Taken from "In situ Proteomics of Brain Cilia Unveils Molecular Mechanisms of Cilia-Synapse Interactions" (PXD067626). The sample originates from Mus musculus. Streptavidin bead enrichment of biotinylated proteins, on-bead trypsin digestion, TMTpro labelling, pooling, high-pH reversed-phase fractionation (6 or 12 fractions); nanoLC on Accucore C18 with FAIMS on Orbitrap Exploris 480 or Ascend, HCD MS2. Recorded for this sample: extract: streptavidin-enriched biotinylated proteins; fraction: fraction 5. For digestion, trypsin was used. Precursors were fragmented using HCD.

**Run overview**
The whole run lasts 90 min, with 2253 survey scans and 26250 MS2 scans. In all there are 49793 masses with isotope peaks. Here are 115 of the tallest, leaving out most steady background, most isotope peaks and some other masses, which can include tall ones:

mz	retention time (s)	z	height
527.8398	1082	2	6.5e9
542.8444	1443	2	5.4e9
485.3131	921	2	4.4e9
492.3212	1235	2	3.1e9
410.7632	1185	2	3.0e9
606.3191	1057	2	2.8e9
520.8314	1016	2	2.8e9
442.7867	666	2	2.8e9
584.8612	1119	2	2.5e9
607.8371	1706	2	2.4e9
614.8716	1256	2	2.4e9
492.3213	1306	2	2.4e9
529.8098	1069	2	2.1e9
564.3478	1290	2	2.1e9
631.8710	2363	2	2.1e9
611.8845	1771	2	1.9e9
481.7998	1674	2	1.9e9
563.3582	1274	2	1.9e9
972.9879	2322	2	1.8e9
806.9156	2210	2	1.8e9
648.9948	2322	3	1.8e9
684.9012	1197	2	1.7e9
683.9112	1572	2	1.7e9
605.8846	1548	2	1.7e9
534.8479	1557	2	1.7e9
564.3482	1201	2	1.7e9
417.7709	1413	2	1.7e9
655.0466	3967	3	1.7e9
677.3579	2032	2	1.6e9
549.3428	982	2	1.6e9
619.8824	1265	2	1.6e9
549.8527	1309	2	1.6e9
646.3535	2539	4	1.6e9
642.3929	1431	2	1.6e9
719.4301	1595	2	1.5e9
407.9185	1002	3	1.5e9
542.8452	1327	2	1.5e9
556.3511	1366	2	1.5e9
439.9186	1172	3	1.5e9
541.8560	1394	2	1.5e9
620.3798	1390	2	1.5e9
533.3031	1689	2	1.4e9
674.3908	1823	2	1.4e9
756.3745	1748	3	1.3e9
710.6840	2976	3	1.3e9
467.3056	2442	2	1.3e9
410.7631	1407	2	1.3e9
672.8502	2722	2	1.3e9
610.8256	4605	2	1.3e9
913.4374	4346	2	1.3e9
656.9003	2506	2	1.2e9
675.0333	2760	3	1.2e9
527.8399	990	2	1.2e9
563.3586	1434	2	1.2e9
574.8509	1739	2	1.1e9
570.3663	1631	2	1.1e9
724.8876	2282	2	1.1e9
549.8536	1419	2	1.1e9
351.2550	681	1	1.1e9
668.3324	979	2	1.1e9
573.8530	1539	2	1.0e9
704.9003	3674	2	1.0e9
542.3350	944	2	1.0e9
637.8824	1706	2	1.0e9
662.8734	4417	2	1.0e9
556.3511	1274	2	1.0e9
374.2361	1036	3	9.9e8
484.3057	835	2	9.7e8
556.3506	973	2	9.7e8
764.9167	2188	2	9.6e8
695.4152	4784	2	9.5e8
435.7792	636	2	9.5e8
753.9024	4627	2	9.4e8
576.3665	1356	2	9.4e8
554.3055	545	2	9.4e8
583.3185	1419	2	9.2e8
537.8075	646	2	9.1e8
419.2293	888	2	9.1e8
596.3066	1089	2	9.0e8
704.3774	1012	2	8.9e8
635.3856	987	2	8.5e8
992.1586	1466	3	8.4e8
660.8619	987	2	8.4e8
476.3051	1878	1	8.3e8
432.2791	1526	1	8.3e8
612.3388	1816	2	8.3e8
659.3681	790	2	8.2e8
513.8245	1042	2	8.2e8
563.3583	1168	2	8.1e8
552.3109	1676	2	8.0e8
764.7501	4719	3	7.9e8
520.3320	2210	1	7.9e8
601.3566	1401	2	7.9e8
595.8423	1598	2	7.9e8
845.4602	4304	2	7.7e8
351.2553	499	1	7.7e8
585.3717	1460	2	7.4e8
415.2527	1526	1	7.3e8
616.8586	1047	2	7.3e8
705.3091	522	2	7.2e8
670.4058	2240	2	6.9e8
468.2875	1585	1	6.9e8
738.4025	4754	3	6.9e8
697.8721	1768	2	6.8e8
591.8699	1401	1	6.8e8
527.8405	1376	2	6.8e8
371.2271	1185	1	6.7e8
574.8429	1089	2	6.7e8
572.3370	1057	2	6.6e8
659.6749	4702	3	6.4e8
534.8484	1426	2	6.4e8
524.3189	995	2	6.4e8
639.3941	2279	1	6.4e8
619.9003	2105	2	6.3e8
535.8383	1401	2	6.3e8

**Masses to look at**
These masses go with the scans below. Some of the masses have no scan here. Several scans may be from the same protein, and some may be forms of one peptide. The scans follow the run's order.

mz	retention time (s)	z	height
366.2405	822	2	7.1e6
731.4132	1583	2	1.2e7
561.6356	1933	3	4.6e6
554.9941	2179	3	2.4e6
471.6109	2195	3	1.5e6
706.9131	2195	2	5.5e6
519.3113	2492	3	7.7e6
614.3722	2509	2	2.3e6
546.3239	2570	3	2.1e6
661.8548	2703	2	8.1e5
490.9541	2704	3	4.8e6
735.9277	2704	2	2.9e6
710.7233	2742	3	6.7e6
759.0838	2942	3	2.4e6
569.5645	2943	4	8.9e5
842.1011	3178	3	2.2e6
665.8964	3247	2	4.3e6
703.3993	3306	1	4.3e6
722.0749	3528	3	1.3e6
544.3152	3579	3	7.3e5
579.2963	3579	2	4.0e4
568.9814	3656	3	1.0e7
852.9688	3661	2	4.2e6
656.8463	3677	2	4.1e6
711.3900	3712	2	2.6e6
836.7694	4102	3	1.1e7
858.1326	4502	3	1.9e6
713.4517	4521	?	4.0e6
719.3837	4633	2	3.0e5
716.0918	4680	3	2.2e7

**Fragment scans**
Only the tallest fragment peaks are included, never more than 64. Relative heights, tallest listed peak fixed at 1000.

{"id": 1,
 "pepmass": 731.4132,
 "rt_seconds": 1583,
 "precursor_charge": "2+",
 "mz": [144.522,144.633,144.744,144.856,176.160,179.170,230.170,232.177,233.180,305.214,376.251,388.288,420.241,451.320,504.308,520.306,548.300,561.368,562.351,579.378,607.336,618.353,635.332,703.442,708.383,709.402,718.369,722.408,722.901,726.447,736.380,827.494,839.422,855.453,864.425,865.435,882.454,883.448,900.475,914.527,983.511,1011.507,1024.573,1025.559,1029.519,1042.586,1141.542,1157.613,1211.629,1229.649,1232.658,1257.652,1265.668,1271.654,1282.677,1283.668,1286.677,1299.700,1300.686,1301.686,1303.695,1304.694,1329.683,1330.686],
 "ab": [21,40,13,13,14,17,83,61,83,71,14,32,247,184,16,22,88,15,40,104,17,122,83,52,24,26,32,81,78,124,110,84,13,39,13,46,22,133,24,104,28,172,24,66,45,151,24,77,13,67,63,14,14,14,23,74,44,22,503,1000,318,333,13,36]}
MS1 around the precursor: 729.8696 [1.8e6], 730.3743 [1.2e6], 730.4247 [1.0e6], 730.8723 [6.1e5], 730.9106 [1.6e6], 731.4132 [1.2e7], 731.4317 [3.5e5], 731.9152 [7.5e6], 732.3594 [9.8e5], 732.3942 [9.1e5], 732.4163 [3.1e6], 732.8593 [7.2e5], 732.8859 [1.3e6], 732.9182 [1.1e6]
Candidate peptides: {"[TMTpro]-DQSTFQK[TMTpro]": "99%"}
From: FAST kinase domain-containing protein 4 (Tbrg4, Q91YM4)
Ions assigned: 420.241 b(1), 451.320 y(1), 1011.507 b(6), 1042.586 y(6), 883.448 b(5), 726.447 y(3), 736.380 b(4), 579.378 y(2), 914.527 y(5), 548.300 b(2), 827.494 y(4), 635.332 b(3), 722.408 precursor-H2O++, 722.901 precursor-NH3++, 305.214 tag ion, 1025.559 y(6)-NH3, 865.435 b(5)-H2O, 562.351 y(2)-NH3, 855.453 a(5), 718.369 b(4)-H2O, 983.511 a(6), 708.383 a(4), 1024.573 y(6)-H2O, 520.306 a(2), 607.336 a(3), 561.368 y(2)-H2O

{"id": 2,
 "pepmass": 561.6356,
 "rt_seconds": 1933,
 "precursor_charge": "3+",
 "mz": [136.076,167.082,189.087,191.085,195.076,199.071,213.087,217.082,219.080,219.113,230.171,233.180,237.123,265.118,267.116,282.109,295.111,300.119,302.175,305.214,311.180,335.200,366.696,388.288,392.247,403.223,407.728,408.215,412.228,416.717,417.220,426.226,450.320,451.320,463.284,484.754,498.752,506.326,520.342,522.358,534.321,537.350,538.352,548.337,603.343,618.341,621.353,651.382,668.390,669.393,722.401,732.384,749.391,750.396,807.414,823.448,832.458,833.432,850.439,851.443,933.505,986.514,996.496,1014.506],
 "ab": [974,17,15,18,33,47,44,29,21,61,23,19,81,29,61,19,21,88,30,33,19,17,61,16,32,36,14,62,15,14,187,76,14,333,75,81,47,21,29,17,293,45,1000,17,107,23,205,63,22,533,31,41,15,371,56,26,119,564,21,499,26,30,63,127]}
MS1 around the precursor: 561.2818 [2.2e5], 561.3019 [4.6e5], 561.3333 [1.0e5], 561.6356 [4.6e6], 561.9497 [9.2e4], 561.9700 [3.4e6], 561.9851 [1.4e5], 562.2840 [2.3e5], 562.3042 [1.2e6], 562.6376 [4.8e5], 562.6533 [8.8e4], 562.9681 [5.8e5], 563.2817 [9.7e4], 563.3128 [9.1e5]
Candidate peptides: {"[TMTpro]-SAASETYMSK[TMTpro]": "99%"}
From: SLIT-ROBO Rho GTPase-activating protein 3 (Srgap3, Q812A2)
Ions assigned: 538.352 y(2), 136.076 Y immonium, 833.432 b(6)-H2O, 669.393 y(3), 851.443 b(6), 750.396 b(5), 451.320 y(1), 534.321 b(3), 621.353 b(4), 1014.506 b(7), 832.458 y(4), 603.343 b(4)-H2O, 237.123 internal-TY-CO, 463.284 b(2), 996.496 b(7)-H2O, 651.382 y(3)-H2O, 408.215 y(4)-NH3++, 267.116 internal-YM-CO, 199.071 internal-SE-H2O, 732.384 b(5)-H2O, 305.214 tag ion, 392.247 b(1), 722.401 a(5), 986.514 a(7), 520.342 y(2)-H2O, 265.118 internal-TY, 217.082 internal-SE, 823.448 a(6), 933.505 y(5), 219.080 internal-MS, 295.111 internal-YM, 506.326 a(3), 191.085 internal-MS-CO, 335.200 y(3)++, 189.087 internal-SE-CO, 407.728 y(4)-H2O++

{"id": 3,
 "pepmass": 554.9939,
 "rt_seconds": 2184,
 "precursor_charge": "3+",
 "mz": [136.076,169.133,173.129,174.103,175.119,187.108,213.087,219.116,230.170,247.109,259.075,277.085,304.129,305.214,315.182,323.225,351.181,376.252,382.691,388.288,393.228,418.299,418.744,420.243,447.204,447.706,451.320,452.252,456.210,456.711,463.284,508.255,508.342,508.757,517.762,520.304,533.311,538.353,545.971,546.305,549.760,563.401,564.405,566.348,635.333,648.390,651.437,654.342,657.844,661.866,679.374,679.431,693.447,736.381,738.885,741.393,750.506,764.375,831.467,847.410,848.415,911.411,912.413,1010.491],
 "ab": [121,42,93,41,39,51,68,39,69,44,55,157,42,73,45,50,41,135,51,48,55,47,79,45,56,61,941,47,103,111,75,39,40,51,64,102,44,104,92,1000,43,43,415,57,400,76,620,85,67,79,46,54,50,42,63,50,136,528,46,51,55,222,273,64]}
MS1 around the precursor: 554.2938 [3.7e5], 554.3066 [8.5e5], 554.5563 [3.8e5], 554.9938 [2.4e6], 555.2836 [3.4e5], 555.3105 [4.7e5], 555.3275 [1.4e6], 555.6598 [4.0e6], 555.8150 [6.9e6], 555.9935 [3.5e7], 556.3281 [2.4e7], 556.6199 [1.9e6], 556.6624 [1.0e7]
Candidate peptides: {"[TMTpro]-TELHAQLDK[TMTpro]": "90%"}
From: Nesprin-1 (Syne1, Q6ZWR6)
Ions assigned: 451.320 y(1), 648.390 b(3), 305.214 tag ion, 566.348 y(2), 393.228 b(4)++, 679.431 y(3)

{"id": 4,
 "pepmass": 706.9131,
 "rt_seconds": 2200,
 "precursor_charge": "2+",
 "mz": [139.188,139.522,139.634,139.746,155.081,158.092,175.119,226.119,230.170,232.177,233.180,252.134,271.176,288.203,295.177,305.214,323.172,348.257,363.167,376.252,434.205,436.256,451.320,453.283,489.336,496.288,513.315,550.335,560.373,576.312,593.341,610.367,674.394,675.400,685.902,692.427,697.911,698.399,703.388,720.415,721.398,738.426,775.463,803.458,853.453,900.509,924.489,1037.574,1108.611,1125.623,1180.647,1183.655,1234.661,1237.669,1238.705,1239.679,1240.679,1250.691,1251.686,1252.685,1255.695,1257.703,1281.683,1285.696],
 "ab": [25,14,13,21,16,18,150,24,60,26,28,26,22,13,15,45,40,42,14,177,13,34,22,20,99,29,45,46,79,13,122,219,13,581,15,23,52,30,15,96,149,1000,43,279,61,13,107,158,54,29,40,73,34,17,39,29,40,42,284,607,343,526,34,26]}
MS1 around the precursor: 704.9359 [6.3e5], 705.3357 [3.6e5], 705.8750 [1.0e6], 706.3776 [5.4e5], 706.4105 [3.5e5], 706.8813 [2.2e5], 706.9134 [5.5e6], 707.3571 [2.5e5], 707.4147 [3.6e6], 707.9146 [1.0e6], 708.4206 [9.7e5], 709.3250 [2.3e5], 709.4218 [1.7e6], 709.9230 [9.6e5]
Candidate peptides: {"[TMTpro]-ALADQPPGALR": "99%"}
From: Ncbp2 antisense 2 (head to head) (Ncbp2as2, A0A0J9YTR2)
Ions assigned: 738.426 y(7), 675.400 b(4), 803.458 b(5), 610.367 y(6), 376.252 b(1), 1037.574 y(10), 175.119 y(1), 721.398 y(7)-NH3, 593.341 y(6)-NH3, 924.489 y(9), 489.336 b(2), 560.373 b(3), 853.453 y(8), 697.911 precursor-H2O++, 305.214 tag ion, 513.315 y(5), 775.463 a(5), 348.257 a(1), 323.172 internal-QPP, 1238.705 b(10), 436.256 internal-PPGAL, 698.399 precursor-NH3++, 496.288 y(5)-NH3, 1125.623 b(9), 252.134 internal-PPG, 226.119 internal-QP, 271.176 y(2)-NH3, 158.092 y(1)-NH3, 155.081 internal-PG, 288.203 y(2), 900.509 b(6)

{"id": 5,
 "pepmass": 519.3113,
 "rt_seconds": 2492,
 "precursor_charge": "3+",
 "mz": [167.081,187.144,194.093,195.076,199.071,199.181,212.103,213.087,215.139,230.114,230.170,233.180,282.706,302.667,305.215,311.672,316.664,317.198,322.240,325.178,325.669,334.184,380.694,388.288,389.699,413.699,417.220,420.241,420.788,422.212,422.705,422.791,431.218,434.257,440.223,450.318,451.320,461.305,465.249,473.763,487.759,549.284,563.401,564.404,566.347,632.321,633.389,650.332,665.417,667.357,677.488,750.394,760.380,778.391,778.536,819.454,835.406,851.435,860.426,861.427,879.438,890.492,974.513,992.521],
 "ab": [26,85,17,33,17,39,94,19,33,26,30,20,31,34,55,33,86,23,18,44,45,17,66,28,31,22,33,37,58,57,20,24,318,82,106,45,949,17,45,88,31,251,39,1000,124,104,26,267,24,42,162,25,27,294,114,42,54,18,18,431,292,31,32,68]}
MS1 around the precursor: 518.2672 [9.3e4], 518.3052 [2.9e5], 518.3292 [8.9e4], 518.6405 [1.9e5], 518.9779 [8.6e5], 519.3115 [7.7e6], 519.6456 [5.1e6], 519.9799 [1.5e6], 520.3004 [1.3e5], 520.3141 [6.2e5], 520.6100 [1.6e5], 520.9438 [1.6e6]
Candidate peptides: {"[TMTpro]-EDTQTLLK[TMTpro]": "99%"}
From: Eukaryotic translation elongation factor 1 epsilon-1 (Eef1e1, Q9D1M4)
Ions assigned: 564.404 y(2), 451.320 y(1), 861.427 b(5)-H2O, 778.391 b(4), 879.438 b(5), 650.332 b(3), 549.284 b(2), 677.488 y(3), 778.536 y(4), 632.321 b(3)-H2O, 212.103 internal-TQ-H2O, 187.144 internal-TL-CO, 434.257 b(1), 992.521 b(6), 305.215 tag ion, 215.139 internal-TL, 974.513 b(6)-H2O, 282.706 y(2)++, 760.380 b(4)-H2O, 230.114 internal-TQ, 750.394 a(4)

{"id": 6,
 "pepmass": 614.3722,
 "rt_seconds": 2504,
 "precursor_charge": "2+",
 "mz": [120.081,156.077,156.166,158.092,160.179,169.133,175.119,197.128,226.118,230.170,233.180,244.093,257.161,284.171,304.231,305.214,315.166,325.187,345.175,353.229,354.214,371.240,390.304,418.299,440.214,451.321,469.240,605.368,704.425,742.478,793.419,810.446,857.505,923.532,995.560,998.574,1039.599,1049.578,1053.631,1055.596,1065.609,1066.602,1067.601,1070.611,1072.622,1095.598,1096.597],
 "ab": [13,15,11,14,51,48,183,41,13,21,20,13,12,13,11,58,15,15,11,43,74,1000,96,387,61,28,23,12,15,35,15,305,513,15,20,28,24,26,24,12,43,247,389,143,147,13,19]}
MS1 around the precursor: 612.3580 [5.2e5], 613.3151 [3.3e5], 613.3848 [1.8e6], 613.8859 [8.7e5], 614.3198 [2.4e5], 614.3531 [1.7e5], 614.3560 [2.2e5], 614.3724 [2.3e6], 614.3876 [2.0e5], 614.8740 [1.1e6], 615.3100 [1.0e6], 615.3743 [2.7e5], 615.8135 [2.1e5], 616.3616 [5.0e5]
Candidate peptides: {"[TMTpro]-LPVQDPVR": "85%"}
From: Nesprin-1 (Syne1, Q6ZWR6)
Ions assigned: 371.240 y(3), 857.505 b(5), 418.299 b(1), 810.446 y(7), 175.119 y(1), 390.304 a(1), 354.214 y(3)-NH3, 440.214 internal-PVQD, 305.214 tag ion, 169.133 internal-PV-CO, 353.229 y(3)-H2O, 197.128 internal-PV, 742.478 b(4), 1053.631 b(7), 469.240 y(4)-NH3, 793.419 y(7)-NH3, 325.187 internal-PVQ, 158.092 y(1)-NH3, 244.093 internal-QD, 605.368 precursor-H2O++, 257.161 y(2)-NH3

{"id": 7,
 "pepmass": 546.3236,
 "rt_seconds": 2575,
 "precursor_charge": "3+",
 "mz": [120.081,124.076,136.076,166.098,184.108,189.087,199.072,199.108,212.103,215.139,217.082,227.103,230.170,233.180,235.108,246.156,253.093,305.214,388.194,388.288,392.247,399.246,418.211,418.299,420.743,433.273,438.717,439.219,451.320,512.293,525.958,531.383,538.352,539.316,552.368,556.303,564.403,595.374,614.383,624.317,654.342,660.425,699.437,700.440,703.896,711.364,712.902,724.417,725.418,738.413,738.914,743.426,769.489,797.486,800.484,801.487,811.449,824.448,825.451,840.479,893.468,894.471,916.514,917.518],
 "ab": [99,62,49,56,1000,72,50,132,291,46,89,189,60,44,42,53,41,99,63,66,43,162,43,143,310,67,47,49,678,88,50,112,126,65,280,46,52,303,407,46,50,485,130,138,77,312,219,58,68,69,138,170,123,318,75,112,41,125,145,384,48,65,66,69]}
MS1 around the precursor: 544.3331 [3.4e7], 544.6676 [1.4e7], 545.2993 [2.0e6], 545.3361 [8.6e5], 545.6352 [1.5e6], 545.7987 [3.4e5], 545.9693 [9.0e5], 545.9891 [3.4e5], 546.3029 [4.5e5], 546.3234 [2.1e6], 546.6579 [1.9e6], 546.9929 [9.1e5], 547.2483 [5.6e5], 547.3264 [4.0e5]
Candidate peptides: {"[TMTpro]-LLEHPEYK[TMTpro]": "99%"}
From: FAST kinase domain-containing protein 4 (Tbrg4, Q91YM4)
Ions assigned: 451.320 y(1), 660.425 b(3), 614.383 y(2), 840.479 y(4), 797.486 b(4), 420.743 y(4)++, 743.426 y(3), 399.246 b(4)++, 418.299 b(1), 769.489 a(4), 531.383 b(2), 305.214 tag ion, 512.293 b(6)++, 725.418 y(3)-H2O, 136.076 Y immonium

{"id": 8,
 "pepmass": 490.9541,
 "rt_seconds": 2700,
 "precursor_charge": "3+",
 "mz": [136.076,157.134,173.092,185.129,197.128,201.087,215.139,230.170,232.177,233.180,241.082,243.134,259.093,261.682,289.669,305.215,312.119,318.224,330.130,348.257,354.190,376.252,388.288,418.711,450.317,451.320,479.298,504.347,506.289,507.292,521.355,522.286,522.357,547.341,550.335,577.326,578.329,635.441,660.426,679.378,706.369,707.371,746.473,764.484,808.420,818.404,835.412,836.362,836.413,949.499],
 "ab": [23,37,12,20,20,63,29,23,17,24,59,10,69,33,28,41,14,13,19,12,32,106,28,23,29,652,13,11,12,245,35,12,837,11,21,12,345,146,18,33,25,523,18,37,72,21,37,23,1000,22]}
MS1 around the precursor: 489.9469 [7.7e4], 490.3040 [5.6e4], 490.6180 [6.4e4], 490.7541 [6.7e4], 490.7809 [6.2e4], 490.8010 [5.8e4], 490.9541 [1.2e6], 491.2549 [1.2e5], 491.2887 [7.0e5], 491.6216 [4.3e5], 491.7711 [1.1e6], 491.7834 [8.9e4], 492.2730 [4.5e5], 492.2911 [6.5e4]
Candidate peptides: {"[TMTpro]-AMAEELAK[TMTpro]": "99%"}
From: FAST kinase domain-containing protein 4 (Tbrg4, Q91YM4)
Ions assigned: 836.413 b(5), 522.357 y(2), 451.320 y(1), 707.371 b(4), 578.329 b(3), 507.292 b(2), 635.441 y(3), 376.252 b(1), 808.420 a(5), 259.093 internal-EE, 201.087 internal-AE, 241.082 internal-EE-H2O, 305.215 tag ion, 764.484 y(4), 157.134 internal-LA-CO, 261.682 y(2)++, 679.378 a(4), 215.139 internal-EL-CO, 949.499 b(6), 550.335 a(3), 818.404 b(5)-H2O, 185.129 internal-LA, 330.130 internal-AEE, 746.473 y(4)-H2O, 312.119 internal-AEE-H2O, 318.224 y(3)++, 479.298 a(2), 173.092 internal-AE-CO, 348.257 a(1), 504.347 y(2)-H2O, 243.134 internal-EL

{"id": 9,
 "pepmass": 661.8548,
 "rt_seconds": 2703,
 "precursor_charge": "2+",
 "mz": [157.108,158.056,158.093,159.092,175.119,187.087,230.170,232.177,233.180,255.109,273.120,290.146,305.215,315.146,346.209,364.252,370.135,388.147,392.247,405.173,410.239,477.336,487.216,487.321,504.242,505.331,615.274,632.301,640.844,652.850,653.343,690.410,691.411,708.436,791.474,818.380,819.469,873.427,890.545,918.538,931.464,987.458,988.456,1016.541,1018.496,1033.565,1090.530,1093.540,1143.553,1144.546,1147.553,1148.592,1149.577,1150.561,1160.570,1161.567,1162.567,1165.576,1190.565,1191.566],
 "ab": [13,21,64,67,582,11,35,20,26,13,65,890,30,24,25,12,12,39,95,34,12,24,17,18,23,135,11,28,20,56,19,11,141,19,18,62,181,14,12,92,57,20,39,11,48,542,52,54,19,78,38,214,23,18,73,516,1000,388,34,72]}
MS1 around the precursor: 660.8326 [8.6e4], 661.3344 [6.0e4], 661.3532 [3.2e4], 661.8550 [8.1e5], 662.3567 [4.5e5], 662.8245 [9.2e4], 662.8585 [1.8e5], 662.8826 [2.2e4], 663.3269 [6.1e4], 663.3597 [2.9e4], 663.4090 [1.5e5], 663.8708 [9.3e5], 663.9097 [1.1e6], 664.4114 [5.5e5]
Candidate peptides: {"[TMTpro]-SLWQVDDR": "99%"}
From: Protein DENND6B (Dennd6b, Q9D9V7)
Ions assigned: 290.146 y(2), 175.119 y(1), 1033.565 b(6), 1148.592 b(7), 819.469 b(4), 691.411 b(3), 505.331 b(2), 392.247 b(1), 918.538 b(5), 159.092 W immonium, 273.120 y(2)-NH3, 158.093 y(1)-NH3, 818.380 y(6), 931.464 y(7), 652.850 precursor-H2O++, 388.147 y(3)-NH3, 405.173 y(3), 305.215 tag ion, 632.301 y(5), 315.146 internal-WQ, 477.336 a(2), 504.242 y(4), 653.343 precursor-NH3++, 487.321 b(2)-H2O, 791.474 a(4), 487.216 y(4)-NH3, 157.108 y(1)-H2O, 890.545 a(5), 364.252 a(1), 1016.541 b(6)-NH3, 615.274 y(5)-NH3

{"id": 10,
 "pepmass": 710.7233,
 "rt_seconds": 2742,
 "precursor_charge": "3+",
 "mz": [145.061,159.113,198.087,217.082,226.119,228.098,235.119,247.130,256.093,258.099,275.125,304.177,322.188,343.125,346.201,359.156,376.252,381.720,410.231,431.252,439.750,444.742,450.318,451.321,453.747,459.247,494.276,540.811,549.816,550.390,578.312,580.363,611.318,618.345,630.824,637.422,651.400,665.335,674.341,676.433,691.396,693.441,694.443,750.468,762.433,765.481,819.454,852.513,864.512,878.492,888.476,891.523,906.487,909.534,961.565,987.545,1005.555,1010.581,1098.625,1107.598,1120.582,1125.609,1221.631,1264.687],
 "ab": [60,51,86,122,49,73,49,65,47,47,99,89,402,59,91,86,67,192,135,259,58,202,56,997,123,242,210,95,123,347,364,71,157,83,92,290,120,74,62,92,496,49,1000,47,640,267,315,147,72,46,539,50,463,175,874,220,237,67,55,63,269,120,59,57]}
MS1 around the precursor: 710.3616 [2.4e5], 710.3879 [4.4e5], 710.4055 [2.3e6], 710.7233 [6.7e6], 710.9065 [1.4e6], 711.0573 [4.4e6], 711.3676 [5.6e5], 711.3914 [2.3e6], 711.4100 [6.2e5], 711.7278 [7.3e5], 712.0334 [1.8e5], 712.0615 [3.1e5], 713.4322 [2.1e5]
Candidate peptides: {"[TMTpro]-ASDLAGSVDTGSAGSVK[TMTpro]": "99%"}
From: Caskin-1 (Caskin1, Q6P9K8)
Ions assigned: 694.443 y(4), 451.321 y(1), 762.433 b(5), 888.476 b(7)-H2O, 691.396 b(4), 906.487 b(7), 578.312 b(3), 550.390 y(2), 819.454 b(6), 637.422 y(3), 1120.582 b(9), 765.481 y(5), 1005.555 b(8), 987.545 b(8)-H2O, 909.534 y(7), 852.513 y(6), 217.082 internal-DT, 1125.609 y(9), 676.433 y(4)-H2O, 359.156 internal-GSVD, 376.252 b(1), 1010.581 y(8), 1107.598 y(9)-H2O, 145.061 internal-GS, 1221.631 b(10), 891.523 y(7)-H2O, 878.492 a(7)

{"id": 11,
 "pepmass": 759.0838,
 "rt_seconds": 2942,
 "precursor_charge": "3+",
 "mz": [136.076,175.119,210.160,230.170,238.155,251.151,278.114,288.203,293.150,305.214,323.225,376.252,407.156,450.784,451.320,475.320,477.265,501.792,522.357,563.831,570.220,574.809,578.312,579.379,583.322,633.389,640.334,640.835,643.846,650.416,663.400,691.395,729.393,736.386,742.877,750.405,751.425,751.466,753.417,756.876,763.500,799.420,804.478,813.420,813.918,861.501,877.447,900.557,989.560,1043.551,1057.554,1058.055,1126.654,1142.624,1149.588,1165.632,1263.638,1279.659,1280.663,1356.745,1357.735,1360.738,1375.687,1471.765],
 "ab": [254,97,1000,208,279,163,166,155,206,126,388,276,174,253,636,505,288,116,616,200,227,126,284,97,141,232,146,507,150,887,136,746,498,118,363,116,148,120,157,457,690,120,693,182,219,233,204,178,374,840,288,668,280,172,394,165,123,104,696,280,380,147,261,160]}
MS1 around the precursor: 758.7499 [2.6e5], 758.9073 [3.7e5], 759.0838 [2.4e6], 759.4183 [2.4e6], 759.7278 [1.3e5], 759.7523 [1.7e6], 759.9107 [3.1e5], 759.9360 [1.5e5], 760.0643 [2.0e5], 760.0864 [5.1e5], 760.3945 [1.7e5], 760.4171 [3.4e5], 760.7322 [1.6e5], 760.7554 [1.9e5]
Candidate peptides: {"[TMTpro]-GDTLIGQC[Carbamidomethyl]PEHLQAK[TMTpro]": "99%"}
From: Nesprin-1 (Syne1, Q6ZWR6)
Ions assigned: 650.416 y(3), 691.395 b(4), 804.478 b(5), 763.500 y(4), 451.320 y(1), 522.357 y(2), 756.876 b(11)++, 1149.588 b(8), 989.560 b(7), 477.265 b(2), 578.312 b(3), 1126.654 y(7), 1375.687 b(10), 450.784 y(5)++, 861.501 b(6), 633.389 y(3)-NH3, 813.918 b(12)++ M+1, 877.447 b(13)++, 563.831 y(7)++, 813.420 b(12)++, 900.557 y(5), 251.151 internal-HL, 1471.765 y(10), 643.846 y(8)++, 663.400 a(4), 305.214 tag ion, 736.386 y(10)++

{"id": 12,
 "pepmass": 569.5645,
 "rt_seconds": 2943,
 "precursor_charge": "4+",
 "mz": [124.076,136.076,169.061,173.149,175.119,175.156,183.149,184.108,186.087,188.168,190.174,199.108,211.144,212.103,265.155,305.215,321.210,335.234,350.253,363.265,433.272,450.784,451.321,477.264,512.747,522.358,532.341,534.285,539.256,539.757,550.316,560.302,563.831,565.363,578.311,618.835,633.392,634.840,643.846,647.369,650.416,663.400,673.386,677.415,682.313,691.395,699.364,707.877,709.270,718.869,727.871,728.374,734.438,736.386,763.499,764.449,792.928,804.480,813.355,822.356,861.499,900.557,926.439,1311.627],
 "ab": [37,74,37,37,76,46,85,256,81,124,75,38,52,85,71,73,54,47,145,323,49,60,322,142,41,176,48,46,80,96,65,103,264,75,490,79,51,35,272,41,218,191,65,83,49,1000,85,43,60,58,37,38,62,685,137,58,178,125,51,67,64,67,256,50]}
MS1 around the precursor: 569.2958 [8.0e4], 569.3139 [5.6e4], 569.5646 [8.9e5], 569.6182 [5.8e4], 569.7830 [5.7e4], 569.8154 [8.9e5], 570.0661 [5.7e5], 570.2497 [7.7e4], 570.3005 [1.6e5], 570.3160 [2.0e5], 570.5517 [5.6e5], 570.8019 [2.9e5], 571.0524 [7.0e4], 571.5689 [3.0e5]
The same neutral mass as scan 11, in a different charge state and at about the same time. Shared peaks include that scan's y(2), y(3), y(4), y(5), y(5)++, y(7)++, y(8)++ and y(10)++.
Candidate peptides: {"[TMTpro]-GDTLIGQC[Carbamidomethyl]PEHLQAK[TMTpro]": "99%"}
From: Nesprin-1 (Syne1, Q6ZWR6)
Ions assigned: 691.395 b(4), 736.386 y(10)++, 578.311 b(3), 451.321 y(1), 643.846 y(8)++, 563.831 y(7)++, 650.416 y(3), 663.400 a(4), 792.928 y(11)++, 522.358 y(2), 477.264 b(2), 763.499 y(4), 804.480 b(5), 560.302 b(3)-H2O, 699.364 y(9)-NH3++, 186.087 internal-GQ, 305.215 tag ion, 900.557 y(5), 673.386 b(4)-H2O, 550.316 a(3), 861.499 b(6), 450.784 y(5)++, 633.392 y(3)-NH3, 707.877 y(9)++, 728.374 y(10)-NH3++ M+1, 727.871 y(10)-NH3++, 634.840 y(8)-H2O++

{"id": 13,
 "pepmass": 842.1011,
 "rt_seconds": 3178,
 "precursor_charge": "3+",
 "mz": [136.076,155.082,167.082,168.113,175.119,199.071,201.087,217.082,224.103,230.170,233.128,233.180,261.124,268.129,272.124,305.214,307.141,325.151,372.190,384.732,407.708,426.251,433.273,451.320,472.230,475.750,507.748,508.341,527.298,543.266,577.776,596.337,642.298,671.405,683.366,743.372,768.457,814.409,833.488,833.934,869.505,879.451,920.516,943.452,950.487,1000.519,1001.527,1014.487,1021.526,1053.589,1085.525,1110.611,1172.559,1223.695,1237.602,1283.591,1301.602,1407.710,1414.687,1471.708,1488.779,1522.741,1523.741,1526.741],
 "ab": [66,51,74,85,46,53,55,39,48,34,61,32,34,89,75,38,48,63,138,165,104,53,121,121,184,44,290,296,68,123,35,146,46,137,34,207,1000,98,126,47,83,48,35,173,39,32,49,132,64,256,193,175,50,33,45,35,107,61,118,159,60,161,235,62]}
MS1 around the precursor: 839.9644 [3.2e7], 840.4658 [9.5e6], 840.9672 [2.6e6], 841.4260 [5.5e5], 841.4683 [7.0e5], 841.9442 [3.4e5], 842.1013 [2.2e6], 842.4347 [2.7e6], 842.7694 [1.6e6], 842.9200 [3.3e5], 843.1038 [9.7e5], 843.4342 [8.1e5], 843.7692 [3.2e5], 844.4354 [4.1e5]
Candidate peptides: {"[TMTpro]-QYM[Oxidation]AEAASELGPSTPYGK[TMTpro]": "99%"}
From: Endophilin-B2 (Sh3glb2, Q8R3V5)
Ions assigned: 768.457 y(4), 508.341 y(2), 1053.589 y(7), 743.372 b(3), 1085.525 b(7), 1110.611 y(8), 943.452 b(5), 384.732 y(4)++, 1471.708 b(11), 596.337 b(2), 671.405 y(3), 1014.487 b(6), 451.320 y(1), 433.273 b(1), 1414.687 b(10), 1301.602 b(9), 814.409 b(4), 869.505 y(5), 272.124 internal-AEA, 527.298 y(7)++, 136.076 Y immonium, 1021.526 b(7)-CH4SO, 1407.710 b(11)-CH4SO, 233.128 internal-PY-CO, 201.087 internal-AE, 199.071 internal-SE-H2O, 426.251 y(5)-H2O++, 155.082 internal-GP, 1172.559 b(8), 879.451 b(5)-CH4SO, 1237.602 b(9)-CH4SO, 217.082 internal-SE, 950.487 b(6)-CH4SO, 305.214 tag ion, 1283.591 b(9)-H2O, 261.124 internal-PY, 1223.695 y(9)

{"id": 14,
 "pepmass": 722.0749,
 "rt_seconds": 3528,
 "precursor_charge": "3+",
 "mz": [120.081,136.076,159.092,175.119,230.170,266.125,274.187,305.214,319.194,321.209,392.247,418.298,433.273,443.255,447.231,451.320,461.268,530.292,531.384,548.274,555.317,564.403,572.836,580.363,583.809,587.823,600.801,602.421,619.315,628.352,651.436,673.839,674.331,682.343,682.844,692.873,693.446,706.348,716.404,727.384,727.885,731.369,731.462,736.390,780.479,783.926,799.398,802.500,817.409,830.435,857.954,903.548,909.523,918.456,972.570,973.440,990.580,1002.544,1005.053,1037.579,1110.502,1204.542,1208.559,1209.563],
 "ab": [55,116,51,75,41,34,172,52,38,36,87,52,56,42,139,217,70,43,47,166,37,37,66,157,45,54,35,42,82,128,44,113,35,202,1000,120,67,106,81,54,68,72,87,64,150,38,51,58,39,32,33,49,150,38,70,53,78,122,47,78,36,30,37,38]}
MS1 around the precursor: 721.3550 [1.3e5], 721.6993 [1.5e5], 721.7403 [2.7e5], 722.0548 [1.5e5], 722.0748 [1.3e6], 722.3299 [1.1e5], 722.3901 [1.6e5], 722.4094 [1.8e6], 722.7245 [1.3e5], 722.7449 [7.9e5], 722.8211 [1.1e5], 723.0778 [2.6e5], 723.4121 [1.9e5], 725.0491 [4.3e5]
Candidate peptides: {"[TMTpro]-LLAEATSHQESIEK[TMTpro]": "99%"}
From: Nesprin-1 (Syne1, Q6ZWR6)
Ions assigned: 451.320 y(1), 580.363 y(2), 909.523 y(5), 780.479 y(4), 628.352 b(9)++, 692.873 b(10)++, 731.462 b(4), 716.404 precursor-NH3+++, 1037.579 y(6), 990.580 b(7), 972.570 b(7)-H2O, 727.885 b(11)-H2O++ M+1, 693.446 y(3), 736.390 b(11)++, 802.500 b(5), 587.823 y(7)++, 727.384 b(11)-H2O++, 305.214 tag ion, 418.298 b(1), 903.548 b(6), 531.384 b(2), 602.421 b(3), 783.926 b(12)-H2O++, 555.317 b(8)-H2O++

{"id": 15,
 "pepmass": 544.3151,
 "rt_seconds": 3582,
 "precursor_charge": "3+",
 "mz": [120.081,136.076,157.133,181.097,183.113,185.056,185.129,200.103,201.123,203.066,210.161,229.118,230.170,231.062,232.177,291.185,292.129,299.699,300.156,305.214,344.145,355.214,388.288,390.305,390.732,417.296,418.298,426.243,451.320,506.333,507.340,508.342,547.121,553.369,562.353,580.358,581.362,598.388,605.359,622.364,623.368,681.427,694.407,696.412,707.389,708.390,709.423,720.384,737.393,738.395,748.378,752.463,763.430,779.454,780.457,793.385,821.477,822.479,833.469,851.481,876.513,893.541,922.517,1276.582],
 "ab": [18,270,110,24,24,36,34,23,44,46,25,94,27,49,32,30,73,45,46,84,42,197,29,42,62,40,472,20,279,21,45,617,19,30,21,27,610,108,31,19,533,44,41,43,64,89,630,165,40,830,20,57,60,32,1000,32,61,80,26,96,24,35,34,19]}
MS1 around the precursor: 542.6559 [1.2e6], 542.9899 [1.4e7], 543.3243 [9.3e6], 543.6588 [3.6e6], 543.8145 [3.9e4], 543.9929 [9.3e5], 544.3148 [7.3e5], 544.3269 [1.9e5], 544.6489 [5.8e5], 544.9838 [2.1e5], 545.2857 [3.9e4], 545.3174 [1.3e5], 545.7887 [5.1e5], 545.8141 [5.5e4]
Candidate peptides: {"[TMTpro]-LYQALDDGK[TMTpro]": "99%"}
From: Nesprin-1 (Syne1, Q6ZWR6)
Ions assigned: 780.457 b(4), 738.395 y(4), 709.423 b(3), 508.342 y(2), 581.362 b(2), 623.368 y(3), 418.298 b(1), 451.320 y(1), 136.076 Y immonium, 720.384 y(4)-H2O, 157.133 internal-AL-CO, 851.481 y(5), 229.118 internal-LD, 305.214 tag ion, 292.129 internal-YQ, 763.430 b(4)-NH3, 752.463 a(4), 231.062 internal-DD, 300.156 internal-ALD, 203.066 internal-DD-CO, 201.123 internal-LD-CO, 681.427 a(3), 390.305 a(1), 344.145 internal-LDD, 893.541 b(5), 185.129 internal-AL, 922.517 y(6), 605.359 y(3)-H2O, 553.369 a(2), 833.469 y(5)-H2O, 876.513 b(5)-NH3, 200.103 internal-QA, 426.243 y(5)++

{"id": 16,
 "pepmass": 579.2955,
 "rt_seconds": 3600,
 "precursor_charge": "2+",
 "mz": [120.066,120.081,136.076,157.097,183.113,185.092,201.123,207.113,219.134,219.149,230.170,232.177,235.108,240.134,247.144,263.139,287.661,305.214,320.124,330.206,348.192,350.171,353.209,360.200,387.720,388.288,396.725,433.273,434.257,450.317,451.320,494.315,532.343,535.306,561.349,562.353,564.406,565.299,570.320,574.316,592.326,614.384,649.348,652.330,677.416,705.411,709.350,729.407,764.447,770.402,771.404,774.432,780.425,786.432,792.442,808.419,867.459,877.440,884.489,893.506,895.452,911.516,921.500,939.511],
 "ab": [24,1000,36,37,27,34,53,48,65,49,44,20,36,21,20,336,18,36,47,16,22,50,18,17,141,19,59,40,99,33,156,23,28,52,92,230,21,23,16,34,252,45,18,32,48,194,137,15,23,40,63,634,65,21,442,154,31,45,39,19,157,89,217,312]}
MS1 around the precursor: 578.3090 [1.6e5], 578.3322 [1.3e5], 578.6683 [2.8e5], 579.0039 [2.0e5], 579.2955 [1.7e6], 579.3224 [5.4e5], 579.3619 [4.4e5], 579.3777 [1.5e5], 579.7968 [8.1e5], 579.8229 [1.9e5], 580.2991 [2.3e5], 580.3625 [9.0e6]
Candidate peptides: {"[TMTpro]-EMSGVSPF": "98%"}
From: Mitochondrial uncoupling protein 4 (Slc25a27, Q9D6D0)
Ions assigned: 120.081 F immonium, 263.139 y(2), 895.452 b(6), 808.419 b(5), 709.350 b(4), 434.257 b(1), 780.425 a(5), 350.171 y(3), 877.440 b(6)-H2O, 305.214 tag ion, 652.330 b(3), 867.459 a(6), 565.299 b(2)

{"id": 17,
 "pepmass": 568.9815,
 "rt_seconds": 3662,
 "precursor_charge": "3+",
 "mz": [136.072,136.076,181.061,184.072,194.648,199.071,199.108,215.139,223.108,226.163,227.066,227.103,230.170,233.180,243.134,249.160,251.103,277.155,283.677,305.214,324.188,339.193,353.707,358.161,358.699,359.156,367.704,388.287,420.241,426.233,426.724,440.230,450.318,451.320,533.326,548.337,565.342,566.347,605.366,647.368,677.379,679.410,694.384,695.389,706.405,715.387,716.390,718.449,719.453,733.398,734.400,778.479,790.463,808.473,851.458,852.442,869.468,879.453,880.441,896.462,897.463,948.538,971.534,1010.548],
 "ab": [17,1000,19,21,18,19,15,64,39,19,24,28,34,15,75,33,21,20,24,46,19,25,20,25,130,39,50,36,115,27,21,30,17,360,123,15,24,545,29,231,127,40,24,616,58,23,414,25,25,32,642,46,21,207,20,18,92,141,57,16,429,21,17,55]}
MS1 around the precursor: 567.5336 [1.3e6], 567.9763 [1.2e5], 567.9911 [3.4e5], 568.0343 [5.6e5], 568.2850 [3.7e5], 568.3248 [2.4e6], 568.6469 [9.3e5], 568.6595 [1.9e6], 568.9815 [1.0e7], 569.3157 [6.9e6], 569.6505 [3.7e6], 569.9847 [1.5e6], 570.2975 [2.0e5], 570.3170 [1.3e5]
Candidate peptides: {"[TMTpro]-DLNSYLEDK[TMTpro]": "99%"}
From: Eukaryotic translation elongation factor 1 epsilon-1 (Eef1e1, Q9D1M4)
Ions assigned: 136.076 Y immonium, 734.400 b(4), 695.389 y(3), 566.347 y(2), 897.463 b(5), 716.390 b(4)-H2O, 451.320 y(1), 647.368 b(3), 808.473 y(4), 879.453 b(5)-H2O, 677.379 y(3)-H2O, 533.326 b(2), 420.241 b(1), 869.468 a(5), 243.134 internal-LE, 215.139 internal-LE-CO, 706.405 a(4), 880.441 b(5)-NH3, 1010.548 b(6), 305.214 tag ion, 223.108 internal-SY-CO, 249.160 internal-YL-CO, 339.193 y(3)-H2O++, 358.161 internal-LED, 283.677 y(2)++, 790.463 y(4)-H2O, 251.103 internal-SY, 277.155 internal-YL, 226.163 y(1)++, 971.534 y(5), 548.337 y(2)-H2O

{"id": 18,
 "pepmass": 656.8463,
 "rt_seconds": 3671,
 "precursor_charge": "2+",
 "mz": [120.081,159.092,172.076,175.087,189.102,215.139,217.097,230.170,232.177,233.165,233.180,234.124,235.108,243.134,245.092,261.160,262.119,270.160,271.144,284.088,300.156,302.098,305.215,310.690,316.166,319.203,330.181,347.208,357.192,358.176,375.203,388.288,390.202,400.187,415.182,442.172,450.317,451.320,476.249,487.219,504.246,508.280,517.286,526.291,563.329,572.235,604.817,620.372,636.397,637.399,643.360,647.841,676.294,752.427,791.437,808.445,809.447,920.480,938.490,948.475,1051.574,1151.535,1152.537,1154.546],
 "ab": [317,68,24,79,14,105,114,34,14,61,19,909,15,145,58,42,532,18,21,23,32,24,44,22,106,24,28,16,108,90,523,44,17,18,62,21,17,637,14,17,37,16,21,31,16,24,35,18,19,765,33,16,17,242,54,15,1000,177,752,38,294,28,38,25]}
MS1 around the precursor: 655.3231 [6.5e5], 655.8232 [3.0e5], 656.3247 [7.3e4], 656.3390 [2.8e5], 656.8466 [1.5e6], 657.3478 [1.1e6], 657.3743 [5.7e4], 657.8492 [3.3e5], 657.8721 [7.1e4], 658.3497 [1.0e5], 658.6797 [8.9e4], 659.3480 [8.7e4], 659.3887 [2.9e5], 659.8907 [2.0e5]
Candidate peptides: {"NFLEGDWK[TMTpro]": "99%"}
From: Endophilin-B2 (Sh3glb2, Q8R3V5)
Ions assigned: 809.447 y(4), 234.124 a(2), 637.399 y(2), 938.490 y(5), 451.320 y(1), 262.119 b(2), 375.203 b(3), 120.081 F immonium, 1051.574 y(6), 752.427 y(3), 920.480 y(5)-H2O, 243.134 internal-LE, 357.192 b(3)-H2O, 215.139 internal-LE-CO, 358.176 b(3)-NH3, 159.092 W immonium, 415.182 internal-LEGD, 233.165 internal-FL-CO, 245.092 b(2)-NH3, 791.437 y(4)-H2O, 305.215 tag ion, 261.160 internal-FL, 504.246 b(4), 300.156 internal-LEG, 526.291 y(6)++, 302.098 internal-EGD, 284.088 internal-EGD-H2O, 517.286 y(6)-H2O++, 620.372 y(2)-NH3, 390.202 internal-FLE, 676.294 b(6), 487.219 b(4)-NH3, 347.208 a(3), 647.841 precursor-H2O++, 476.249 a(4)

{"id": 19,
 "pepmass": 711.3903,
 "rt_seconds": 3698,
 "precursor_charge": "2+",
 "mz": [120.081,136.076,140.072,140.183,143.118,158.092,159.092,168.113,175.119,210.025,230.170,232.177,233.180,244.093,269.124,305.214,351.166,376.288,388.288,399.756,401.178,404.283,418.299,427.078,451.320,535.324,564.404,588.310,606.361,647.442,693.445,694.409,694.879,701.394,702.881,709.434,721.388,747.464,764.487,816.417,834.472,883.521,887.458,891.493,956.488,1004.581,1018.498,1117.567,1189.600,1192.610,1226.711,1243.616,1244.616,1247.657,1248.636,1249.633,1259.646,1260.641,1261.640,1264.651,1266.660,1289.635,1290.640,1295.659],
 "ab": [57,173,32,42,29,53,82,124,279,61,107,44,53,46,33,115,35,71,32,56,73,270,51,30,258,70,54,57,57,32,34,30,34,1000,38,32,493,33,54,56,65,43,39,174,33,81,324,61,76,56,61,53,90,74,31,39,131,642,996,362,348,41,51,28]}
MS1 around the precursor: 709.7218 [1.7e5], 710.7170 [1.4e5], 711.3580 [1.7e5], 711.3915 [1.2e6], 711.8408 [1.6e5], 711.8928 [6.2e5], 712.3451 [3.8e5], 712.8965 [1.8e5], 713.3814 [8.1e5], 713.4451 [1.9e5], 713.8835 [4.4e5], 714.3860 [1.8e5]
Candidate peptides: {"[TMTpro]-VMADLGLNER": "99%"}
From: Nesprin-1 (Syne1, Q6ZWR6)
Ions assigned: 701.394 y(6), 721.388 b(4), 1018.498 y(9), 175.119 y(1), 404.283 b(1), 891.493 b(6), 305.214 tag ion, 1004.581 b(7), 1247.657 b(9), 401.178 y(3)-NH3, 376.288 a(1), 535.324 b(2), 834.472 b(5), 606.361 b(3), 588.310 y(5), 816.417 y(7), 158.092 y(1)-NH3, 244.093 internal-NE, 887.458 y(8), 702.881 precursor-NH3++

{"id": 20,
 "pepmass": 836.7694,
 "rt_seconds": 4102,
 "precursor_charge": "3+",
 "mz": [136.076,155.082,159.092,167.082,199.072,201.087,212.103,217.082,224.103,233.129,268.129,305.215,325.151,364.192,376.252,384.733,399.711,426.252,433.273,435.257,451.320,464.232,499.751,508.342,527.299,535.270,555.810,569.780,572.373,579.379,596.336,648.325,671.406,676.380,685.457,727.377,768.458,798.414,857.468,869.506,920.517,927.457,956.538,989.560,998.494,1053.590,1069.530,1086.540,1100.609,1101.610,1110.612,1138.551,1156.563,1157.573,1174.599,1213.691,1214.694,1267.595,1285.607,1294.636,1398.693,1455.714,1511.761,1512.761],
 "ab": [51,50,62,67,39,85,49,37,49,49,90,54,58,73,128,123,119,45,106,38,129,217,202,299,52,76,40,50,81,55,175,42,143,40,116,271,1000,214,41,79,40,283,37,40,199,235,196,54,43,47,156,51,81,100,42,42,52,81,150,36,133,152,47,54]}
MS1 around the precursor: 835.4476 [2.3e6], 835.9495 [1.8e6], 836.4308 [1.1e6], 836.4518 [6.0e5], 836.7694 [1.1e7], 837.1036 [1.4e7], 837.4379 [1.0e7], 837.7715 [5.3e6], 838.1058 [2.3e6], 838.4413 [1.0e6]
Compared with scan 13, this peptide measures about 16.00 Da lighter. The peaks in common include scan 13's y(2), y(3), y(4), y(4)++, y(5), y(7), y(7)++ and y(8). Moved by the same mass: that scan's b(3) to 727.377, b(4) to 798.414, b(5) to 927.457, b(6) to 998.494, b(7) to 1069.530.
Candidate peptides: {"[TMTpro]-QYMAEAASELGPSTPYGK[TMTpro]": "99%"}
From: Endophilin-B2 (Sh3glb2, Q8R3V5)
Ions assigned: 768.458 y(4), 508.342 y(2), 927.457 b(5), 727.377 b(3), 1053.590 y(7), 798.414 b(4), 998.494 b(6), 1069.530 b(7), 596.336 b(2), 1110.612 y(8), 1455.714 b(11), 1285.607 b(9), 671.406 y(3), 1398.693 b(10), 451.320 y(1), 384.733 y(4)++, 433.273 b(1), 1157.573 b(8) M+1, 201.087 internal-AE, 1156.563 b(8), 1267.595 b(9)-H2O, 869.506 y(5), 305.215 tag ion, 527.299 y(7)++, 1138.551 b(8)-H2O, 136.076 Y immonium, 155.082 internal-GP, 426.252 y(5)-H2O++, 555.810 y(8)++, 199.072 internal-SE-H2O, 435.257 y(5)++, 956.538 y(6), 217.082 internal-SE

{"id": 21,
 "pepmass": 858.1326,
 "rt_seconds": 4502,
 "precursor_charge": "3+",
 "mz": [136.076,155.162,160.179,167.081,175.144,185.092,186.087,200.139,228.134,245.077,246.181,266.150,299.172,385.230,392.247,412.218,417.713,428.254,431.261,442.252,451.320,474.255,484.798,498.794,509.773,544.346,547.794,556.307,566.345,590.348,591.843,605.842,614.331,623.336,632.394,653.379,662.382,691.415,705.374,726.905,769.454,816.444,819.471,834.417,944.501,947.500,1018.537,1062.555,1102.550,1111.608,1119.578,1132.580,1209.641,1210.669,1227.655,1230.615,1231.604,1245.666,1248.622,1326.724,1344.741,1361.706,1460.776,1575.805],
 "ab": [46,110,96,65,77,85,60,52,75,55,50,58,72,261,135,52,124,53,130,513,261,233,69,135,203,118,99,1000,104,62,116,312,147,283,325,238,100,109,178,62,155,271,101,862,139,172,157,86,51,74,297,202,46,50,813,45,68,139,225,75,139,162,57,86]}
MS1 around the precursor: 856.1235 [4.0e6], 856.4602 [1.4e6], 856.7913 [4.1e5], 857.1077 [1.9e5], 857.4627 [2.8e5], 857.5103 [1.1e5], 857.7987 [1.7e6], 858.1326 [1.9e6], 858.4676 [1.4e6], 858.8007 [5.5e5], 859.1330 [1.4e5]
Candidate peptides: {"[TMTpro]-SPTDEIANLVPSVQYSDK[TMTpro] via the M+1 peak": "99%"}
From: Adenylate cyclase type 9 (Adcy9, P51830)
Ions assigned: 834.417 b(5), 1227.655 y(8), 816.444 y(4), 451.320 y(1), 653.379 y(3), 1132.580 b(8), 705.374 b(4), 947.500 b(6), 1018.537 b(7), 614.331 y(8)++, 944.501 y(5), 1344.741 b(10), 1245.666 b(9), 392.247 b(1), 566.345 y(2), 1326.724 y(9), 299.172 internal-IAN, 590.348 b(3), 412.218 internal-PSVQ, 1209.641 y(8)-H2O, 136.076 Y immonium

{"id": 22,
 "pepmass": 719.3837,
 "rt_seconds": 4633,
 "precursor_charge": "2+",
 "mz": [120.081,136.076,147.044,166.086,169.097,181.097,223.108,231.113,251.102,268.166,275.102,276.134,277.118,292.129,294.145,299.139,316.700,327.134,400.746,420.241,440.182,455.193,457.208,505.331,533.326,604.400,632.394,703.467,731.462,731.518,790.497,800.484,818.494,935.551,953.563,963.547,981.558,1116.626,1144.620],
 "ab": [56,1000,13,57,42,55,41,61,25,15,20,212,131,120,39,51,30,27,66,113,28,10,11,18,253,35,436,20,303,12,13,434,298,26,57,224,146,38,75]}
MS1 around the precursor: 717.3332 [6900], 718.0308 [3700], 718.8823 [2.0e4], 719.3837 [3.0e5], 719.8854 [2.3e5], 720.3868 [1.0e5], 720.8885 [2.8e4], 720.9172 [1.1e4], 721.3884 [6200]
Candidate peptides: {"[TMTpro]-DLVVSYYQF": "99%"}
From: Sulfotransferase 4A1 (Sult4a1, P63046)
Ions assigned: 136.076 Y immonium, 632.394 b(3), 800.484 b(5)-H2O, 731.462 b(4), 818.494 b(5), 533.326 b(2), 963.547 b(6)-H2O, 276.134 y(2)-H2O, 981.558 b(6), 277.118 y(2)-NH3, 292.129 internal-YQ, 420.241 b(1), 1144.620 b(7), 166.086 y(1), 953.563 a(6), 120.081 F immonium, 299.139 internal-YY-CO, 223.108 internal-SY-CO, 294.145 y(2), 1116.626 a(7), 604.400 a(3), 440.182 y(3)-NH3, 327.134 internal-YY, 251.102 internal-SY, 703.467 a(4), 505.331 a(2), 790.497 a(5), 457.208 y(3), 455.193 internal-YYQ

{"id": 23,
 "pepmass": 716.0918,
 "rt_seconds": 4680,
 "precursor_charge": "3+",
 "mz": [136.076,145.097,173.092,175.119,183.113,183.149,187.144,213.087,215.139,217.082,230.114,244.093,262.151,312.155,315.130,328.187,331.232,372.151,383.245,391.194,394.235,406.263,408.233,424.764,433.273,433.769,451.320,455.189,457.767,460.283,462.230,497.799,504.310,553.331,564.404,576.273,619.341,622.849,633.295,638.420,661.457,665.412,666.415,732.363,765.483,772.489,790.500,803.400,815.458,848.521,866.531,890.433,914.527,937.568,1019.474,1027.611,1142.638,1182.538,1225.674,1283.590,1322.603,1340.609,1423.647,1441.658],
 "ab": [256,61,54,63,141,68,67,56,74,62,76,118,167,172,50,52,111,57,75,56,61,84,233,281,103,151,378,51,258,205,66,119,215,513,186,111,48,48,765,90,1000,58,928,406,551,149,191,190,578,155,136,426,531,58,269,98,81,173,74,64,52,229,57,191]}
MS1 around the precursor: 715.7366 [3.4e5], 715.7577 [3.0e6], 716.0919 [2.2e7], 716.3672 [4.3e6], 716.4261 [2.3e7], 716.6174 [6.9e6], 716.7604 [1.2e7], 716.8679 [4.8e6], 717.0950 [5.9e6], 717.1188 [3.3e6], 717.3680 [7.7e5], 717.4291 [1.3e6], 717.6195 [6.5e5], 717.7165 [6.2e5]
Candidate peptides: {"[TMTpro]-QAPDVVLDTLEPLK[TMTpro]": "99%"}
From: SLIT-ROBO Rho GTPase-activating protein 3 (Srgap3, Q812A2)
Ions assigned: 661.457 y(3), 666.415 y(9)++, 815.458 b(5), 914.527 b(6), 451.320 y(1), 504.310 b(2), 790.500 y(4), 564.404 y(2), 312.155 internal-PDV, 772.489 y(4)-H2O, 331.232 y(3)++, 433.273 b(1), 1027.611 b(7), 1142.638 b(8), 1225.674 b(9)-H2O, 328.187 internal-VLD

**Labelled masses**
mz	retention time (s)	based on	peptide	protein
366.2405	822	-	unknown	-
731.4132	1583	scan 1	[TMTpro]-DQSTFQK[TMTpro]	Tbrg4
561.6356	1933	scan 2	[TMTpro]-SAASETYMSK[TMTpro]	Srgap3
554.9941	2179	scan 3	[TMTpro]-TELHAQLDK[TMTpro]	Syne1
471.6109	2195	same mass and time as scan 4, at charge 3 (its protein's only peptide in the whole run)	[TMTpro]-ALADQPPGALR	Ncbp2as2 (rests on one peptide)
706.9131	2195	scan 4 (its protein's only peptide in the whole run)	[TMTpro]-ALADQPPGALR	Ncbp2as2 (rests on one peptide)
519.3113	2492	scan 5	[TMTpro]-EDTQTLLK[TMTpro]	Eef1e1
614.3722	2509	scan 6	[TMTpro]-LPVQDPVR	Syne1
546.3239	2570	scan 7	[TMTpro]-LLEHPEYK[TMTpro]	Tbrg4
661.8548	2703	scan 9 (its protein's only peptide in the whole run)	[TMTpro]-SLWQVDDR	Dennd6b (rests on one peptide)
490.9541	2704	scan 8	[TMTpro]-AMAEELAK[TMTpro]	Tbrg4
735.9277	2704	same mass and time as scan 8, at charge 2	[TMTpro]-AMAEELAK[TMTpro]	Tbrg4
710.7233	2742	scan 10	[TMTpro]-ASDLAGSVDTGSAGSVK[TMTpro]	Caskin1
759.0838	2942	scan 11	[TMTpro]-GDTLIGQC[Carbamidomethyl]PEHLQAK[TMTpro]	Syne1
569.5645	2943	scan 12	[TMTpro]-GDTLIGQC[Carbamidomethyl]PEHLQAK[TMTpro]	Syne1
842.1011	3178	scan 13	[TMTpro]-QYM[Oxidation]AEAASELGPSTPYGK[TMTpro]	Sh3glb2
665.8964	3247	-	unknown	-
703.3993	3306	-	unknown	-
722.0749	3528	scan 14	[TMTpro]-LLAEATSHQESIEK[TMTpro]	Syne1
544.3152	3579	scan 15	[TMTpro]-LYQALDDGK[TMTpro]	Syne1
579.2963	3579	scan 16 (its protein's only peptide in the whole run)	[TMTpro]-EMSGVSPF	Slc25a27 (rests on one peptide)
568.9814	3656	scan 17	[TMTpro]-DLNSYLEDK[TMTpro]	Eef1e1
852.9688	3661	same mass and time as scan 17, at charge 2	[TMTpro]-DLNSYLEDK[TMTpro]	Eef1e1
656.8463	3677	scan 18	NFLEGDWK[TMTpro]	Sh3glb2
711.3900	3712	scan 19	[TMTpro]-VMADLGLNER	Syne1
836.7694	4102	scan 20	[TMTpro]-QYMAEAASELGPSTPYGK[TMTpro]	Sh3glb2
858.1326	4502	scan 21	[TMTpro]-SPTDEIANLVPSVQYSDK[TMTpro] via the M+1 peak	Adcy9
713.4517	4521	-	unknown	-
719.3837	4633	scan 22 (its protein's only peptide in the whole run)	[TMTpro]-DLVVSYYQF	Sult4a1 (rests on one peptide)
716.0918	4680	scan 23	[TMTpro]-QAPDVVLDTLEPLK[TMTpro]	Srgap3

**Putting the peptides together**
- Scans 1, 7 and 8: 3 peptides of FAST kinase domain-containing protein 4 (Tbrg4, Q91YM4). These scans cover residues 446-452, 461-468 and 623-630 of its 630 residues.
- Scans 2 and 23: 2 peptides of SLIT-ROBO Rho GTPase-activating protein 3 (Srgap3, Q812A2). These scans cover residues 413-422 and 986-999 of its 1099 residues.
- Scans 3, 6, 11, 12, 14, 15 and 19: 6 peptides of Nesprin-1 (Syne1, Q6ZWR6). These scans cover residues 1088-1095, 3985-3999, 4409-4418, 4594-4602, 5361-5374 and 6749-6757 of its 8799 residues.
- Scans 5 and 17: 2 peptides of Eukaryotic translation elongation factor 1 epsilon-1 (Eef1e1, Q9D1M4). These scans cover residues 89-105 of its 174 residues.
- Scans 13, 18 and 20: 2 peptides of Endophilin-B2 (Sh3glb2, Q8R3V5). These scans cover residues 96-113 and 146-153 of its 400 residues.